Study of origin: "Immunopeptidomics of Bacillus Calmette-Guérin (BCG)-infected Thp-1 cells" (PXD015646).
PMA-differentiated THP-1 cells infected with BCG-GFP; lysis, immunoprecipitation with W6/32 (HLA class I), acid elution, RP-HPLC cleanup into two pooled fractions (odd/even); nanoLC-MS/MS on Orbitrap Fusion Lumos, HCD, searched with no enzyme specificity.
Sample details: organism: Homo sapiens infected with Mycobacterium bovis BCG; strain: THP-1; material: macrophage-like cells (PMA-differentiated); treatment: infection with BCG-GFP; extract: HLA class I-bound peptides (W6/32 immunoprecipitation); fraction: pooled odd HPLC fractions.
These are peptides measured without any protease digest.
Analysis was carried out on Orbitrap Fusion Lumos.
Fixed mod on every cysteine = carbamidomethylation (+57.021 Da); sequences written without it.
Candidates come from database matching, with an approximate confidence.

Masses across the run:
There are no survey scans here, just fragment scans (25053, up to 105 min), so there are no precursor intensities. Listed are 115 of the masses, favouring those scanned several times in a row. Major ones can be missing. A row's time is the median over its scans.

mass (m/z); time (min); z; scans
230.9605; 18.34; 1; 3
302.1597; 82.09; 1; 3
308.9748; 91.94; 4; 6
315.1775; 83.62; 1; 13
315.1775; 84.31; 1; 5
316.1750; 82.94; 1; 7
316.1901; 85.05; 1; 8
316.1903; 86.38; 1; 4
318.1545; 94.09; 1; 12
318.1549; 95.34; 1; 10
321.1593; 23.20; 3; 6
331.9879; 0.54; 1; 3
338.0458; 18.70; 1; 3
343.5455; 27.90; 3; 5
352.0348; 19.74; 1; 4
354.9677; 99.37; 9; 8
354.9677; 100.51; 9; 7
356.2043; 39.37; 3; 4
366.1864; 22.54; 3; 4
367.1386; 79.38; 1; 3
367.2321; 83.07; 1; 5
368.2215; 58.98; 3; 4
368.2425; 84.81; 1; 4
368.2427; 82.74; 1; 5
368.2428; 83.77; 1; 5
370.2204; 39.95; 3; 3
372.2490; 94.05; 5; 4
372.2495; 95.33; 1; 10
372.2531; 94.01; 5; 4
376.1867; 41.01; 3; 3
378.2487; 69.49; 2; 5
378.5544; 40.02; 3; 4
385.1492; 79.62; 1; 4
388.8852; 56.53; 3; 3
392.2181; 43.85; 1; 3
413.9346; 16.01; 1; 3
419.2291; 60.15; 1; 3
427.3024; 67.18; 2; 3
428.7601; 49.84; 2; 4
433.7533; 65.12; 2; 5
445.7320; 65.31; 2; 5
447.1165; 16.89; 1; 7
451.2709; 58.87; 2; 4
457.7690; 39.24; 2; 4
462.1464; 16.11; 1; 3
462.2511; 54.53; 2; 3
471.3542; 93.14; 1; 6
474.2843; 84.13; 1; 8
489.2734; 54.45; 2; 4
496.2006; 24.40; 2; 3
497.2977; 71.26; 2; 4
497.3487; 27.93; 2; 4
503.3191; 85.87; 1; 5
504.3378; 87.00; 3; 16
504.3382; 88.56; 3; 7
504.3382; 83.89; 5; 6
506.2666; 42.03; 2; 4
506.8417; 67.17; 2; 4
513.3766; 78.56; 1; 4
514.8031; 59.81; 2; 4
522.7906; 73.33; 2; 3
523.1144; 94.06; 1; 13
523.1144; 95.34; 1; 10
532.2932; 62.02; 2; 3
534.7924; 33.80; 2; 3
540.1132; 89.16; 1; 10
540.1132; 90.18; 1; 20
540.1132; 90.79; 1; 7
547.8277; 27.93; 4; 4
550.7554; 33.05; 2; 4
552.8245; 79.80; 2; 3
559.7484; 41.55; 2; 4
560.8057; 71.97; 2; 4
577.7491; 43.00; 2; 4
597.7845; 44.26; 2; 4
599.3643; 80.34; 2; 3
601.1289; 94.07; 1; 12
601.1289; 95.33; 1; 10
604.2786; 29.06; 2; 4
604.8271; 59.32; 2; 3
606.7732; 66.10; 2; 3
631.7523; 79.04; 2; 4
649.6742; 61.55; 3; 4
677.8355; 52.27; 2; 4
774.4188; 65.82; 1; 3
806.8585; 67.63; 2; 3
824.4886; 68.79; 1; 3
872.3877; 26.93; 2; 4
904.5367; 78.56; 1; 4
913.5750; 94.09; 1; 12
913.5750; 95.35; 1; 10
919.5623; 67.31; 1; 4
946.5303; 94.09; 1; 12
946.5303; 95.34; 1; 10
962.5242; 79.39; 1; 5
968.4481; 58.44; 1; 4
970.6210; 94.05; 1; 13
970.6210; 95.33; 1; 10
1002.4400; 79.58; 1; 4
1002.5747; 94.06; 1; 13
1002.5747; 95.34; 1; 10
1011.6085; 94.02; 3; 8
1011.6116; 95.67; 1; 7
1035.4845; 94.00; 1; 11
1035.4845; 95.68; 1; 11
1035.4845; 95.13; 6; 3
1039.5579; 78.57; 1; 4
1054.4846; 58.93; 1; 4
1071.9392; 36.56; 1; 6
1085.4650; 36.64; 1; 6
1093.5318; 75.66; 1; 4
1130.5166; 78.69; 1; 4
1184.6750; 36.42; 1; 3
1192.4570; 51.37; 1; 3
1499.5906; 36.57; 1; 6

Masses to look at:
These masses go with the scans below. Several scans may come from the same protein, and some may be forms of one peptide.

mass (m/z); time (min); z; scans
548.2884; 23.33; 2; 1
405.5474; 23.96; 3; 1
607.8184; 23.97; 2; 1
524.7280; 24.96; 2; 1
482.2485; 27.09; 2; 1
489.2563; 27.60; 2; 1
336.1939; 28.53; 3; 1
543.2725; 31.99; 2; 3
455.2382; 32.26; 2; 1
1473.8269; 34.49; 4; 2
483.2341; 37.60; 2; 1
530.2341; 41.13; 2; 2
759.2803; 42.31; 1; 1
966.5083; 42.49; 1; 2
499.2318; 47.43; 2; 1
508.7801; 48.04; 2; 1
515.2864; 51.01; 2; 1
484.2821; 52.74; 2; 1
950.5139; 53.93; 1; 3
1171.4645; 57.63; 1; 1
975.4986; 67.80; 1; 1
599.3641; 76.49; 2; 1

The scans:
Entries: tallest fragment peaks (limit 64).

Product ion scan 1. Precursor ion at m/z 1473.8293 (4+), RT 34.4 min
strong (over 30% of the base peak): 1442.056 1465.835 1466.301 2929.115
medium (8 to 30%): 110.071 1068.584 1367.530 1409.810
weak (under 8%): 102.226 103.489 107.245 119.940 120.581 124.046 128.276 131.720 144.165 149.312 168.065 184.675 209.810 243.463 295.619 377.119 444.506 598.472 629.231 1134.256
What it could be: unassigned

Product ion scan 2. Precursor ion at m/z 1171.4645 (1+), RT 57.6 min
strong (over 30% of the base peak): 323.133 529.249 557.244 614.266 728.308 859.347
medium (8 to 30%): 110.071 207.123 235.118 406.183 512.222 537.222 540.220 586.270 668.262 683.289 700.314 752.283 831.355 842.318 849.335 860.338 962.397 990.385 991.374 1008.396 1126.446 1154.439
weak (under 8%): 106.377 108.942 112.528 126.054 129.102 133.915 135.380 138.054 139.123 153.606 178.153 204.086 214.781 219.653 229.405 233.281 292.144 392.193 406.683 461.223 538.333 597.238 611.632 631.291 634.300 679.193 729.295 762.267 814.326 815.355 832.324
What it could be: {"[-17.0265]-QPNPHGNMMY": "secure, 99%"}
Protein: Histone acetyltransferase KAT6A (KAT6A, Q92794, Homo sapiens)
Peak identities:
752.283  y6
849.335  y7
323.133  b3
557.244  b5
614.266  b6
728.308  b7
859.347  b8
990.385  b9
540.220  b5-NH3
597.238  b6-NH3
842.318  b8-NH3
529.249  a5
586.270  a6
700.314  a7
831.355  a8
962.397  a9
1154.439  precursor-NH3
207.123  internal-PH-CO
235.118  internal-PH
406.183  internal-NPHG
537.222  internal-PHGNM
668.262  internal-PHGNMM
110.071  immonium H

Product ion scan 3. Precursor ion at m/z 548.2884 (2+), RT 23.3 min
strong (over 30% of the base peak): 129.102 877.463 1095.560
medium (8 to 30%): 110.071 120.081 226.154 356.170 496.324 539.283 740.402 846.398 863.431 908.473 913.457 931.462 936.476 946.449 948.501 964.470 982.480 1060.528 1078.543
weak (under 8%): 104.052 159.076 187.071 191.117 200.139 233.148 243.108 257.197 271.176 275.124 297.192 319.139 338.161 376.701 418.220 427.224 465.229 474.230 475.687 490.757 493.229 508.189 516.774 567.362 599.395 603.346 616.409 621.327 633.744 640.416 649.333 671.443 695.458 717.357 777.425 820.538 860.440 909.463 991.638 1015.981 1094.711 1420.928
What it could be: {"FAHHKNQTL": "secure, 99%"}
Protein: Origin recognition complex subunit 4 (ORC4, O43929, Homo sapiens)
Peak identities:
233.148  y2
603.346  y5
740.402  y6
877.463  y7
948.501  y8
356.170  b3
493.229  b4
621.327  b5
863.431  b7
964.470  b8
860.440  y7-NH3
931.462  y8-NH3
338.161  b3-H2O
717.357  b6-H2O
846.398  b7-NH3
946.449  b8-H2O
474.230  b8-NH3++
191.117  a2
936.476  a8
539.283  precursor-H2O++
1095.560  precursor
110.071  immonium H
120.081  immonium F

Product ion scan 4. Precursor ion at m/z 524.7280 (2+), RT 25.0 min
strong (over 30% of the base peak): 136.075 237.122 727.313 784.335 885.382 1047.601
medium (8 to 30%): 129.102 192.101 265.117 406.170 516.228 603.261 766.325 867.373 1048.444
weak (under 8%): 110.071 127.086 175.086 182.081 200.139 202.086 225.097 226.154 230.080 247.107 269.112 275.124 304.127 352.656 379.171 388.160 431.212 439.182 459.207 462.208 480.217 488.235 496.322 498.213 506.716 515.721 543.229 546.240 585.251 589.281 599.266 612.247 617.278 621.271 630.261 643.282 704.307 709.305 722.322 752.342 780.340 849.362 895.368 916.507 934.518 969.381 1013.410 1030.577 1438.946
What it could be: {"YTGPSHHSY": "secure, 99%"}
Protein: Histone acetyltransferase KAT6A (KAT6A, Q92794, Homo sapiens)
Peak identities:
182.081  y1
269.112  y2
406.170  y3
543.229  y4
630.261  y5
727.313  y6
784.335  y7
885.382  y8
265.117  b2
643.282  b6
780.340  b7
867.373  b8
388.160  y3-H2O
612.247  y5-H2O
709.305  y6-H2O
766.325  y7-H2O
247.107  b2-H2O
304.127  b3-H2O
849.362  b8-H2O
237.122  a2
752.342  a7
515.721  precursor-H2O++
1048.444  precursor
225.097  internal-SH
275.124  internal-HH
379.171  internal-GPSH
459.207  internal-PSHH
546.240  internal-PSHHS
110.071  immonium H
136.075  immonium Y

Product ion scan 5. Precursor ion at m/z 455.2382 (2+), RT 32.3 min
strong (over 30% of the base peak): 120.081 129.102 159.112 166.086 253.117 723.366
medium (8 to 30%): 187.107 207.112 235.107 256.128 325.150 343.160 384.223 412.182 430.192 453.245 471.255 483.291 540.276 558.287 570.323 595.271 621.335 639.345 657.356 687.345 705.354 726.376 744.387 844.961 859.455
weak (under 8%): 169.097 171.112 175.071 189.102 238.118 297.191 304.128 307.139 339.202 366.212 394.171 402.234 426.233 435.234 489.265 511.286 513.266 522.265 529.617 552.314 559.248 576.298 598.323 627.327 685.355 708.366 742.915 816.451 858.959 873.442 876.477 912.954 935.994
What it could be: {"SVKPASSSF": "secure, 99%"}
Protein: Ribosomal biogenesis protein LAS1L (LAS1L, Q9Y4W2, Homo sapiens)
Peak identities:
166.086  y1
253.117  y2
595.271  y6
723.366  y7
187.107  b2
483.291  b5
570.323  b6
657.356  b7
744.387  b8
235.107  y2-H2O
705.354  y7-H2O
169.097  b2-H2O
297.191  b3-H2O
552.314  b6-H2O
639.345  b7-H2O
726.376  b8-H2O
159.112  a2
175.071  internal-SS
238.118  internal-PAS-H2O
256.128  internal-PAS
343.160  internal-PASS
384.223  internal-KPAS
430.192  internal-PASSS
120.081  immonium F

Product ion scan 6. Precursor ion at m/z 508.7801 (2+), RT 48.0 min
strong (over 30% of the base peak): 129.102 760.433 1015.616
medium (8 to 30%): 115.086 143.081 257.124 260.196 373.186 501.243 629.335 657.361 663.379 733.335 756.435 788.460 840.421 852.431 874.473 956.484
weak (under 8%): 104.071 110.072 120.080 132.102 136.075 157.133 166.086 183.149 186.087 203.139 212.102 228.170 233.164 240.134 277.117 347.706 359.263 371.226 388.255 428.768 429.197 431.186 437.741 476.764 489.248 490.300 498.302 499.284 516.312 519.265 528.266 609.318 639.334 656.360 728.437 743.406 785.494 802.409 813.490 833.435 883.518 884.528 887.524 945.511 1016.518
What it could be: {"AANPFQQKL": "secure, 99%"}
Protein: Protein tweety homolog 3 (TTYH3, Q9C0H2, Homo sapiens)
Peak identities:
132.102  y1
260.196  y2
388.255  y3
516.312  y4
663.379  y5
760.433  y6
874.473  y7
437.741  y7++
945.511  y8
143.081  b2
257.124  b3
501.243  b5
371.226  y3-NH3
498.302  y4-H2O
499.284  y4-NH3
743.406  y6-NH3
115.086  a2
186.087  internal-AN
212.102  internal-NP
373.186  internal-PFQ
629.335  internal-PFQQK
120.080  immonium F

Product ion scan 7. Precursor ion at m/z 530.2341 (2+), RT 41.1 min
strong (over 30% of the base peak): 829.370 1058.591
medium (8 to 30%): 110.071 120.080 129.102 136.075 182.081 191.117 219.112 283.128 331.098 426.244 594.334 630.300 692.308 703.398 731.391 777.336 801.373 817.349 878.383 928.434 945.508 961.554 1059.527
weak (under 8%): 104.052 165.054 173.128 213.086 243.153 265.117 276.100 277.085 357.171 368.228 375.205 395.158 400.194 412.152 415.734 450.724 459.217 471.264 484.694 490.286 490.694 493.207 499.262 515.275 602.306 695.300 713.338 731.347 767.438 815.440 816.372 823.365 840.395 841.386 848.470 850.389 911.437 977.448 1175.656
What it could be: {"DQRVMM[+15.9949]TY": "secure, 99%"}
Protein: Period circadian protein homolog 1 (PER1, O15534, Homo sapiens)
Peak identities:
182.081  y1
283.128  y2
816.372  y6
400.194  b3
499.262  b4
630.300  b5
777.336  b6
878.383  b7
265.117  y2-H2O
412.152  y3-H2O
713.338  b6-CH4SO
471.264  a4
602.306  a5
850.389  a7
104.052  immonium M
136.075  immonium Y

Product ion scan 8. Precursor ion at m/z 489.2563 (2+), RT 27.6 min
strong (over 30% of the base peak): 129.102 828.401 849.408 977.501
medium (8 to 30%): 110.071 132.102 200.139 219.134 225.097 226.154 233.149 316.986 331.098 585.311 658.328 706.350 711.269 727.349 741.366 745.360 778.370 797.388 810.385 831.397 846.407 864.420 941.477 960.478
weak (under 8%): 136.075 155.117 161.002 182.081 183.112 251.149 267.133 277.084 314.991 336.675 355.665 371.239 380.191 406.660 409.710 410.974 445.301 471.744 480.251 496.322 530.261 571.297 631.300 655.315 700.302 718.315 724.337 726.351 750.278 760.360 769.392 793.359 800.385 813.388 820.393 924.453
What it could be: {"KAFTHSSSL": "favoured, 75%", "KAFSHSSTL": "outside chance, 20%"}
More than one peptide fits the precursor and some of the fragments.
Protein: Zinc finger protein 135 (ZNF135, P52742, Homo sapiens) (or a close relative), if the peptide is right
Peak identities under the best match:
132.102  y1
219.134  y2
530.261  y5
631.300  y6
778.370  y7
849.408  y8
200.139  b2
585.311  b5
336.675  b6++
380.191  b7++
846.407  b8
760.360  y7-H2O
831.397  y8-H2O
183.112  b2-NH3
655.315  b6-NH3
741.366  b7-H2O
828.401  b8-H2O
480.251  precursor-H2O++
977.501  precursor
110.071  immonium H

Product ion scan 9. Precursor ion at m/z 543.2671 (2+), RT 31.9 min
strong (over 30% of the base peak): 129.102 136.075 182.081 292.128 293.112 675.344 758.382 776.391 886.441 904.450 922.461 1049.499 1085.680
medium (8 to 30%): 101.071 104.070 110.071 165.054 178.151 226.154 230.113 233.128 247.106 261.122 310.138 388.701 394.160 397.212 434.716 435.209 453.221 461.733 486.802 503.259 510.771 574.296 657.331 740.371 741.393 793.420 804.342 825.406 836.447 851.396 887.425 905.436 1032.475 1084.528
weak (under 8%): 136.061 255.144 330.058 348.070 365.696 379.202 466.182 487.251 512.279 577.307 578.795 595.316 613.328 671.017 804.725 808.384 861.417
What it could be: {"YPKNATTQY": "secure, 99%"}
Protein: Dynein axonemal intermediate chain 3 (DNAI3, Q8IWG1, Homo sapiens)
Peak identities:
182.081  y1
310.138  y2
825.406  y7
922.461  y8
461.733  y8++
261.122  b2
503.259  b4
574.296  b5
675.344  b6
776.391  b7
388.701  b7++
904.450  b8
292.128  y2-H2O
293.112  y2-NH3
394.160  y3-NH3
808.384  y7-NH3
905.436  y8-NH3
453.221  y8-NH3++
657.331  b6-H2O
758.382  b7-H2O
886.441  b8-H2O
887.425  b8-NH3
233.128  a2
226.154  internal-PK
230.113  internal-TQ
512.279  internal-PKNAT
613.328  internal-PKNATT
101.071  immonium Q
136.075  immonium Y

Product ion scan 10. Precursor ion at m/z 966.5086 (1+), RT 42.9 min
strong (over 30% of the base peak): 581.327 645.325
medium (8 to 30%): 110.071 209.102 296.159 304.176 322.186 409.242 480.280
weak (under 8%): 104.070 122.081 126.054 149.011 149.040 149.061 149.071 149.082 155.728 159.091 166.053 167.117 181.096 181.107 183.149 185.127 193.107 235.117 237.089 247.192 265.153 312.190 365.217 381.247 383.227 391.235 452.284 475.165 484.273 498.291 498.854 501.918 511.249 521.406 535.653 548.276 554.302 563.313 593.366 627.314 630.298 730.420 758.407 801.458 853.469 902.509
What it could be: {"HAIPPTLAM[+15.9949]": "secure, 99%"}
Protein: CCR4-NOT transcription complex subunit 1 (CNOT1, A5YKK6, Homo sapiens)
Peak identities:
166.053  y1
237.089  y2
548.276  y5
645.325  y6
758.407  y7
209.102  b2
322.186  b3
730.420  b7
801.458  b8
484.273  y5-CH4SO
581.327  y6-CH4SO
627.314  y6-H2O
181.107  a2
902.509  precursor-CH4SO
296.159  internal-PPT
312.190  internal-PTL
383.227  internal-PTLA
409.242  internal-IPPT
480.280  internal-PPTLA
110.071  immonium H

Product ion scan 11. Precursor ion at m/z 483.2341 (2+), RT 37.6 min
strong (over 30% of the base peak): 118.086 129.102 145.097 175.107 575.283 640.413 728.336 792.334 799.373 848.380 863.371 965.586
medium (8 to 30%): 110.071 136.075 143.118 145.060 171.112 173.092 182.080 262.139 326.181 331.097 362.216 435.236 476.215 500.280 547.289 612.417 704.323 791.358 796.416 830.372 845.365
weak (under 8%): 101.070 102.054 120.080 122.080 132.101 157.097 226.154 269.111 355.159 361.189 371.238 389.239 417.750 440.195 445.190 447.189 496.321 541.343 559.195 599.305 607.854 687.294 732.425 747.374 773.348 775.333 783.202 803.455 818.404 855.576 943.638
What it could be: {"KMTDVESGV": "secure, 99%"}
Protein: cAMP-dependent protein kinase inhibitor beta (PKIB, Q9C010, Homo sapiens)
Peak identities:
118.086  y1
175.107  y2
262.139  y3
361.189  b3
476.215  b4
575.283  b5
704.323  b6
791.358  b7
848.380  b8
157.097  y2-H2O
687.294  b6-NH3
773.348  b7-H2O
830.372  b8-H2O
547.289  a5
445.190  internal-TDVE
447.189  internal-MTDV
102.054  immonium E

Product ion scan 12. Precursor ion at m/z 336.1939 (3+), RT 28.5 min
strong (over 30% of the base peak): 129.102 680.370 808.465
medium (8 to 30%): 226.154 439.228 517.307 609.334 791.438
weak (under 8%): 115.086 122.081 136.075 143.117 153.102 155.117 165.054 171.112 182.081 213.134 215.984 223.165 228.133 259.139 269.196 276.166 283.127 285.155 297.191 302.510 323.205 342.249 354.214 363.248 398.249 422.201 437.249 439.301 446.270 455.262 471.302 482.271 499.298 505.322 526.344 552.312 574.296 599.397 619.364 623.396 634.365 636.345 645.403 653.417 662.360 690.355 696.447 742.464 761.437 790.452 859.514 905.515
What it could be: {"TPKAGIRTY": "secure, 99%"}
Protein: TRPM8 channel-associated factor 1 (TCAF1, Q9Y4C2, Homo sapiens)
Peak identities:
182.081  y1
283.127  y2
439.228  y3
552.312  y4
609.334  y5
680.370  y6
808.465  y7
905.515  y8
302.510  y8+++
455.262  b5
228.133  b5++
422.201  y3-NH3
662.360  y6-H2O
790.452  y7-H2O
791.438  y7-NH3
437.249  b5-H2O
354.214  b7-NH3++
171.112  a2
226.154  internal-PK
297.191  internal-PKA
398.249  internal-AGIR
623.396  internal-PKAGIR
136.075  immonium Y

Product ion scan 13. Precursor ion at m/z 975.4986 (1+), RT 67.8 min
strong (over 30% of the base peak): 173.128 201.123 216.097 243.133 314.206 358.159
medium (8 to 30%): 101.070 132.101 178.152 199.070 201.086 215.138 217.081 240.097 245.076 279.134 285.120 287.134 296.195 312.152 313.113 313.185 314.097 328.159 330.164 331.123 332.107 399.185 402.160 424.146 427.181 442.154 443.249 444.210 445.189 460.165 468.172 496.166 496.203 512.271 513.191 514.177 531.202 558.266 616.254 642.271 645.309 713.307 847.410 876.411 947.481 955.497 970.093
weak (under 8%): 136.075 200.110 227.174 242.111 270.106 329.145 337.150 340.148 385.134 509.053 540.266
What it could be: {"VTLESDAQL": "uncertain, 60%", "SLIEDSQAL": "outside chance, 30%"}
More than one peptide fits the precursor and some of the fragments.
Peak identities under the best match:
132.101  y1
201.123  b2
314.206  b3
443.249  b4
645.309  b6
313.185  y3-H2O
512.271  b5-H2O
173.128  a2
312.152  internal-LES-H2O
314.097  internal-ESD-H2O
330.164  internal-LES
332.107  internal-ESD
402.160  internal-SDAQ
445.189  internal-LESD
101.070  immonium Q

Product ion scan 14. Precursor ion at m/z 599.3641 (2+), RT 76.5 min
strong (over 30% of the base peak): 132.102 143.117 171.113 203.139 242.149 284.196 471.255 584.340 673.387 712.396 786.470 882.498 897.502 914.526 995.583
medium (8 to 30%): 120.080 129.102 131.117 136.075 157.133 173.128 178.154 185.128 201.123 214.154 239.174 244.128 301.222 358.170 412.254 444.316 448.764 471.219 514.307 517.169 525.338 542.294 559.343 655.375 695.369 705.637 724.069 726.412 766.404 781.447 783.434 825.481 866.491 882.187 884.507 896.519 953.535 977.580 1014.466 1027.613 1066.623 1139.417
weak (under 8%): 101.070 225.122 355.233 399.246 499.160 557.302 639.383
What it could be: {"GLLQINDKIAL": "secure, 99%"}
Protein: Origin recognition complex subunit 4 (ORC4, O43929, Homo sapiens)
Peak identities:
132.102  y1
203.139  y2
444.316  y4
559.343  y5
673.387  y6
786.470  y7
914.526  y8
1027.613  y9
514.307  y9++
171.113  b2
284.196  b3
412.254  b4
525.338  b5
639.383  b6
882.498  b8
995.583  b9
1066.623  b10
185.128  y2-H2O
655.375  y6-H2O
896.519  y8-H2O
897.502  y8-NH3
448.764  y8-H2O++
977.580  b9-H2O
143.117  a2
214.154  internal-LQ-CO
242.149  internal-LQ
244.128  internal-DK
355.233  internal-LLQ
358.170  internal-NDK
471.219  internal-QIND
471.255  internal-INDK
101.070  immonium Q

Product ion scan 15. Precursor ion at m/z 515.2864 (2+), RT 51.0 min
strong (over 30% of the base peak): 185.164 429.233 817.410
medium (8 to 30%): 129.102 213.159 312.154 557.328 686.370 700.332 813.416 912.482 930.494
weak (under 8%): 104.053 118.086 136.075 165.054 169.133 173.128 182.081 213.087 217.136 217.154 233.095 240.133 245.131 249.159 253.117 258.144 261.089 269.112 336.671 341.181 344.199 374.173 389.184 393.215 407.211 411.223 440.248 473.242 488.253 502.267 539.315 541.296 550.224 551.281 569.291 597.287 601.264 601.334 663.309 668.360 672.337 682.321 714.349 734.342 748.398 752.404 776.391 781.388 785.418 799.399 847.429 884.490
What it could be: {"VLMEKPDVV": "secure, 99%"}
Protein: Probable ATP-dependent RNA helicase DDX56 (DDX56, Q9NY93, Homo sapiens)
Peak identities:
118.086  y1
217.154  y2
429.233  y4
557.328  y5
686.370  y6
817.410  y7
930.494  y8
213.159  b2
344.199  b3
473.242  b4
601.334  b5
813.416  b7
407.211  b7++
912.482  b8
411.223  y4-H2O
539.315  y5-H2O
668.360  y6-H2O
799.399  y7-H2O
341.181  b6-NH3++
185.164  a2
785.418  a7
884.490  a8
213.087  internal-PD
217.136  internal-LM-CO
233.095  internal-ME-CO
240.133  internal-EK-H2O
245.131  internal-LM
258.144  internal-EK
261.089  internal-ME
312.154  internal-PDV
374.173  internal-LME
389.184  internal-MEK
440.248  internal-KPDV
502.267  internal-LMEK
104.053  immonium M

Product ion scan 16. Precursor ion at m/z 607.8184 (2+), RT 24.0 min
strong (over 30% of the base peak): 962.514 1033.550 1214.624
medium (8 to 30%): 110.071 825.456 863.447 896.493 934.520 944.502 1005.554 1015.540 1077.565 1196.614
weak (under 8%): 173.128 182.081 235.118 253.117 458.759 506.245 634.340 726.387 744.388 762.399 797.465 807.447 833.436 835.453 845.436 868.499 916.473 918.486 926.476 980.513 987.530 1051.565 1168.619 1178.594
What it could be: {"HPRDKQTVAY": "secure, 99%"}
Protein: Sialate O-acetylesterase (SIAE, Q9HAT2, Homo sapiens)
Peak identities:
182.081  y1
253.117  y2
980.513  y8
1077.565  y9
235.118  b2
506.245  b4
634.340  b5
762.399  b6
863.447  b7
962.514  b8
1033.550  b9
744.388  b6-H2O
845.436  b7-H2O
944.502  b8-H2O
1015.540  b9-H2O
835.453  a7
934.520  a8
1005.554  a9
1214.624  precursor
726.387  internal-PRDKQT
110.071  immonium H

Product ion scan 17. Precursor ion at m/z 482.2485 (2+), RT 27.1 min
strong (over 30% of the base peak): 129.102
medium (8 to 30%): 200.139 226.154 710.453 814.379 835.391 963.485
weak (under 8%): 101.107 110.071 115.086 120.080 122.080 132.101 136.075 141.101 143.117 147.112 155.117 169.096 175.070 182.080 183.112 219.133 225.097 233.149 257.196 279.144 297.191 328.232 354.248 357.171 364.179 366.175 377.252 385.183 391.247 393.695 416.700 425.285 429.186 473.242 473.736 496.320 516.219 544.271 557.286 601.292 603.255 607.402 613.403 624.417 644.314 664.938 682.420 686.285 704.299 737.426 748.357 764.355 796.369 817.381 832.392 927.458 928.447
What it could be: {"KSFGHSSTL": "secure, 99%"}
Protein: Zinc finger protein 629 (ZNF629, Q9UEG4, Homo sapiens)
Peak identities:
132.101  y1
233.149  y2
544.271  y5
601.292  y6
748.357  y7
835.391  y8
557.286  b5
279.144  b5++
644.314  b6
366.175  b7++
832.392  b8
416.700  b8++
817.381  y8-H2O
357.171  b7-H2O++
814.379  b8-H2O
101.107  a1
473.242  precursor-H2O++
473.736  precursor-NH3++
963.485  precursor
429.186  internal-SFGH
110.071  immonium H
120.080  immonium F

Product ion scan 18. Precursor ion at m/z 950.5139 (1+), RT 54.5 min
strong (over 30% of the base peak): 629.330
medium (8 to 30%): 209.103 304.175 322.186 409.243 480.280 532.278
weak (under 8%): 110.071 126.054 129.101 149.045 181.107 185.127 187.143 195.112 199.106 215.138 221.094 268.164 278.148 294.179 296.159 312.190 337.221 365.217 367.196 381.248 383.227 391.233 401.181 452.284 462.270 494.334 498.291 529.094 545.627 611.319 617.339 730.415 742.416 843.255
Against scan 10, this peptide measures about 15.99 Da lighter. Shared peaks include that scan's b2, b3 and b7. Moved by the same mass: that scan's y2 to 221.094, y5 to 532.278, y6 to 629.330, y7 to 742.416.
What it could be: {"HAIPPTLAM": "secure, 99%"}
Protein: CCR4-NOT transcription complex subunit 1 (CNOT1, A5YKK6, Homo sapiens)
Peak identities:
221.094  y2
532.278  y5
629.330  y6
742.416  y7
209.103  b2
322.186  b3
617.339  b6
730.415  b7
611.319  y6-H2O
181.107  a2
185.127  internal-AI
187.143  internal-TL-CO
195.112  internal-PP
199.106  internal-PT
215.138  internal-TL
278.148  internal-PPT-H2O
294.179  internal-PTL-H2O
296.159  internal-PPT
312.190  internal-PTL
383.227  internal-PTLA
409.243  internal-IPPT
480.280  internal-PPTLA
110.071  immonium H

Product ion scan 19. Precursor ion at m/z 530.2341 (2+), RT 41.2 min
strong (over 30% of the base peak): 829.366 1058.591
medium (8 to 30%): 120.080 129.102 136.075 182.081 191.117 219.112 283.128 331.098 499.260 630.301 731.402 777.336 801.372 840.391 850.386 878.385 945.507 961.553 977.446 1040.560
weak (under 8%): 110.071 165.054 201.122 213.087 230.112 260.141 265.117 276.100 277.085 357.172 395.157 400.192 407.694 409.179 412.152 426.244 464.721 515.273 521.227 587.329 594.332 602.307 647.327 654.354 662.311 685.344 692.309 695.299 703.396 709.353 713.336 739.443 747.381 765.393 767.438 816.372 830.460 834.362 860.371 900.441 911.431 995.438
Same precursor as scan 7 and at about the same time. Shared peaks include scan 7's b3, b4, b5, b6, b7, y1, y2 and y6.
What it could be: {"DQRVMM[+15.9949]TY": "secure, 99%"}
Protein: Period circadian protein homolog 1 (PER1, O15534, Homo sapiens)
Peak identities:
182.081  y1
283.128  y2
816.372  y6
400.192  b3
499.260  b4
630.301  b5
777.336  b6
878.385  b7
265.117  y2-H2O
412.152  y3-H2O
713.336  b6-CH4SO
860.371  b7-H2O
602.307  a5
850.386  a7
521.227  precursor-H2O++
515.273  internal-QRVM
136.075  immonium Y

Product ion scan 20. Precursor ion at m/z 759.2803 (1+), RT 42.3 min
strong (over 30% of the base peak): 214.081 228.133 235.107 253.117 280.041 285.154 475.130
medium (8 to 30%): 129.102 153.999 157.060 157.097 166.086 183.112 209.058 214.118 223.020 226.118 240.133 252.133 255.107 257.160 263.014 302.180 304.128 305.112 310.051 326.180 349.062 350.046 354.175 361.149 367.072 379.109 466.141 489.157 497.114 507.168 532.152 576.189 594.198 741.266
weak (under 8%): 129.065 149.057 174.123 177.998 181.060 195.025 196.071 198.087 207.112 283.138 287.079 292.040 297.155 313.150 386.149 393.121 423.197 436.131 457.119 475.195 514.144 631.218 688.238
What it could be: {"MM[+15.9949]GGGGSF": "uncertain, 40%", "MCASGSF": "outside chance, 35%", "M[+15.9949]MGGGGSF": "outside chance, 15%"}
Protein: Mitochondrial-processing peptidase subunit alpha (PMPCA, Q10713, Homo sapiens), if the peptide is right
Peak identities under the best match:
166.086  y1
253.117  y2
393.121  b4
507.168  b6
594.198  b7
235.107  y2-H2O
386.149  b5-CH4SO
489.157  b6-H2O
576.189  b7-H2O
741.266  precursor-H2O

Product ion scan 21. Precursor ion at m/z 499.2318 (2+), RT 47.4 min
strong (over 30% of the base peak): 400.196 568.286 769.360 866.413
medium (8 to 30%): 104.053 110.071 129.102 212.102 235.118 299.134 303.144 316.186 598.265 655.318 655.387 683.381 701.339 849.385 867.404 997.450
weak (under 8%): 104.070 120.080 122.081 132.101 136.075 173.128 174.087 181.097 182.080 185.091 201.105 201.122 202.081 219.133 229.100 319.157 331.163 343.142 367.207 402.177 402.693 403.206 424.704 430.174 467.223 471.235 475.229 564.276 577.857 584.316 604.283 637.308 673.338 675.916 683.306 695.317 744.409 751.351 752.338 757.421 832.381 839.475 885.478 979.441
What it could be: {"MPNSPAPHF": "secure, 99%"}
Protein: Beta/gamma crystallin domain-containing protein 1 (CRYBG1, Q9Y4K1, Homo sapiens)
Peak identities:
303.144  y2
400.196  y3
471.235  y4
568.286  y5
655.318  y6
769.360  y7
866.413  y8
229.100  b2
343.142  b3
430.174  b4
598.265  b6
695.317  b7
832.381  b8
637.308  y6-H2O
319.157  y6-H2O++
751.351  y7-H2O
752.338  y7-NH3
849.385  y8-NH3
424.704  y8-H2O++
201.105  a2
402.177  a4
997.450  precursor
174.087  internal-NS-CO
185.091  internal-SP
202.081  internal-NS
212.102  internal-PN
235.118  internal-PH
299.134  internal-PNS
403.206  internal-PAPH
467.223  internal-PNSPA
564.276  internal-PNSPAP
104.053  immonium M
110.071  immonium H
120.080  immonium F

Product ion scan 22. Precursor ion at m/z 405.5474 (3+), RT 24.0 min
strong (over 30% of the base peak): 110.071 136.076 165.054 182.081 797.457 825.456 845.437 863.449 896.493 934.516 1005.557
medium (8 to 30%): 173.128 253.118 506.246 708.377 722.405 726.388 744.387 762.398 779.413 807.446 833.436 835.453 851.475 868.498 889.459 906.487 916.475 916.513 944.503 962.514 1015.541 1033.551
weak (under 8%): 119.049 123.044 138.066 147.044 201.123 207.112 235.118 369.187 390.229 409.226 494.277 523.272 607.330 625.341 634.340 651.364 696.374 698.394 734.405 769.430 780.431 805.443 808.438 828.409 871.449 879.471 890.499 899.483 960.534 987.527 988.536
Same neutral mass as scan 16, in a different charge state and at about the same time. The peaks in common include that scan's b4, b5, b6, b7, b8, b9, y1 and y2.
What it could be: {"HPRDKQTVAY": "secure, 99%"}
Protein: Sialate O-acetylesterase (SIAE, Q9HAT2, Homo sapiens)
Peak identities:
182.081  y1
253.118  y2
235.118  b2
506.246  b4
634.340  b5
762.398  b6
863.449  b7
962.514  b8
1033.551  b9
744.387  b6-H2O
845.437  b7-H2O
944.503  b8-H2O
1015.541  b9-H2O
734.405  a6
835.453  a7
934.516  a8
1005.557  a9
173.128  internal-TV-CO
201.123  internal-TV
369.187  internal-PRD
625.341  internal-PRDKQ
726.388  internal-PRDKQT
110.071  immonium H
136.076  immonium Y

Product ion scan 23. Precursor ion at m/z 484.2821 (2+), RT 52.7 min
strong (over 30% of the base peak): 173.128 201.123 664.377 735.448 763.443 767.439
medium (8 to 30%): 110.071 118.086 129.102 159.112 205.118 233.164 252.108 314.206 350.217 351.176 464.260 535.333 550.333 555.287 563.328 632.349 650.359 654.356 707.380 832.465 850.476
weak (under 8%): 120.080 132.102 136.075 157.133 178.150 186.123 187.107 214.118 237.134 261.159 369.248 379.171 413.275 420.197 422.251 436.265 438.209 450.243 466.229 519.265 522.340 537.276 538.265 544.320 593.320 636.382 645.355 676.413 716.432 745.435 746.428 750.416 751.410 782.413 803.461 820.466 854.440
What it could be: {"SLLVHNVSV": "secure, 99%"}
Protein: F-box only protein 33 (FBXO33, Q7Z6M2, Homo sapiens)
Peak identities:
118.086  y1
205.118  y2
555.287  y5
654.356  y6
767.439  y7
201.123  b2
314.206  b3
413.275  b4
550.333  b5
664.377  b6
763.443  b7
850.476  b8
187.107  y2-H2O
537.276  y5-H2O
538.265  y5-NH3
750.416  y7-NH3
745.435  b7-H2O
832.465  b8-H2O
173.128  a2
522.340  a5
636.382  a6
735.448  a7
186.123  internal-NV-CO
214.118  internal-NV
237.134  internal-VH
252.108  internal-HN
350.217  internal-LVH
351.176  internal-VHN
438.209  internal-HNVS
450.243  internal-VHNV
464.260  internal-LVHN
110.071  immonium H

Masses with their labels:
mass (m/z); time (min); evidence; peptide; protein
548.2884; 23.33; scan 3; FAHHKNQTL; ORC4
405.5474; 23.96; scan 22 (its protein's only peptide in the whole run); HPRDKQTVAY; SIAE (rests on one peptide)
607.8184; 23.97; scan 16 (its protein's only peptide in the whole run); HPRDKQTVAY; SIAE (rests on one peptide)
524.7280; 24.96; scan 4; YTGPSHHSY; KAT6A
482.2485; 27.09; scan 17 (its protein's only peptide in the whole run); KSFGHSSTL; ZNF629 (rests on one peptide)
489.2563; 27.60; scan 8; KAFTHSSSL (uncertain); ZNF135 (or a close relative), if the peptide is right
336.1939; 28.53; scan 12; TPKAGIRTY; TCAF1
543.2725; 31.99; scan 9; YPKNATTQY; DNAI3
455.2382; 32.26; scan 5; SVKPASSSF; LAS1L
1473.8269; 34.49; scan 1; unknown; -
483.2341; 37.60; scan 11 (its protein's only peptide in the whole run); KMTDVESGV; PKIB (rests on one peptide)
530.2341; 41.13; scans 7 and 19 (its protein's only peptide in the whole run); DQRVMM[+15.9949]TY; PER1 (rests on one peptide)
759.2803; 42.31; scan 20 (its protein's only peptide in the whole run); MM[+15.9949]GGGGSF (only a guess); PMPCA, if the peptide is right (rests on one peptide)
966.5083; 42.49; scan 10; HAIPPTLAM[+15.9949]; CNOT1
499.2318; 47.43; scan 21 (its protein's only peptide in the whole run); MPNSPAPHF; CRYBG1 (rests on one peptide)
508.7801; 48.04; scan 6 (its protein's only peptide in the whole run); AANPFQQKL; TTYH3 (rests on one peptide)
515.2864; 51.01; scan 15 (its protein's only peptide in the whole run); VLMEKPDVV; DDX56 (rests on one peptide)
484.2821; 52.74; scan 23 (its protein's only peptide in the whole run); SLLVHNVSV; FBXO33 (rests on one peptide)
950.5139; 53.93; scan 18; HAIPPTLAM; CNOT1
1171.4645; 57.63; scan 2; [-17.0265]-QPNPHGNMMY; KAT6A
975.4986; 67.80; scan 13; VTLESDAQL (uncertain); -
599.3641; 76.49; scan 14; GLLQINDKIAL; ORC4

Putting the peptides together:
- Scans 2 and 4: 2 peptides of Histone acetyltransferase KAT6A (KAT6A, Q92794, Homo sapiens). These scans cover residues 1969-1986 of its 2004 residues.
- Scans 3 and 14: 2 peptides of Origin recognition complex subunit 4 (ORC4, O43929, Homo sapiens). These scans cover residues 101-111 and 164-172 of its 436 residues.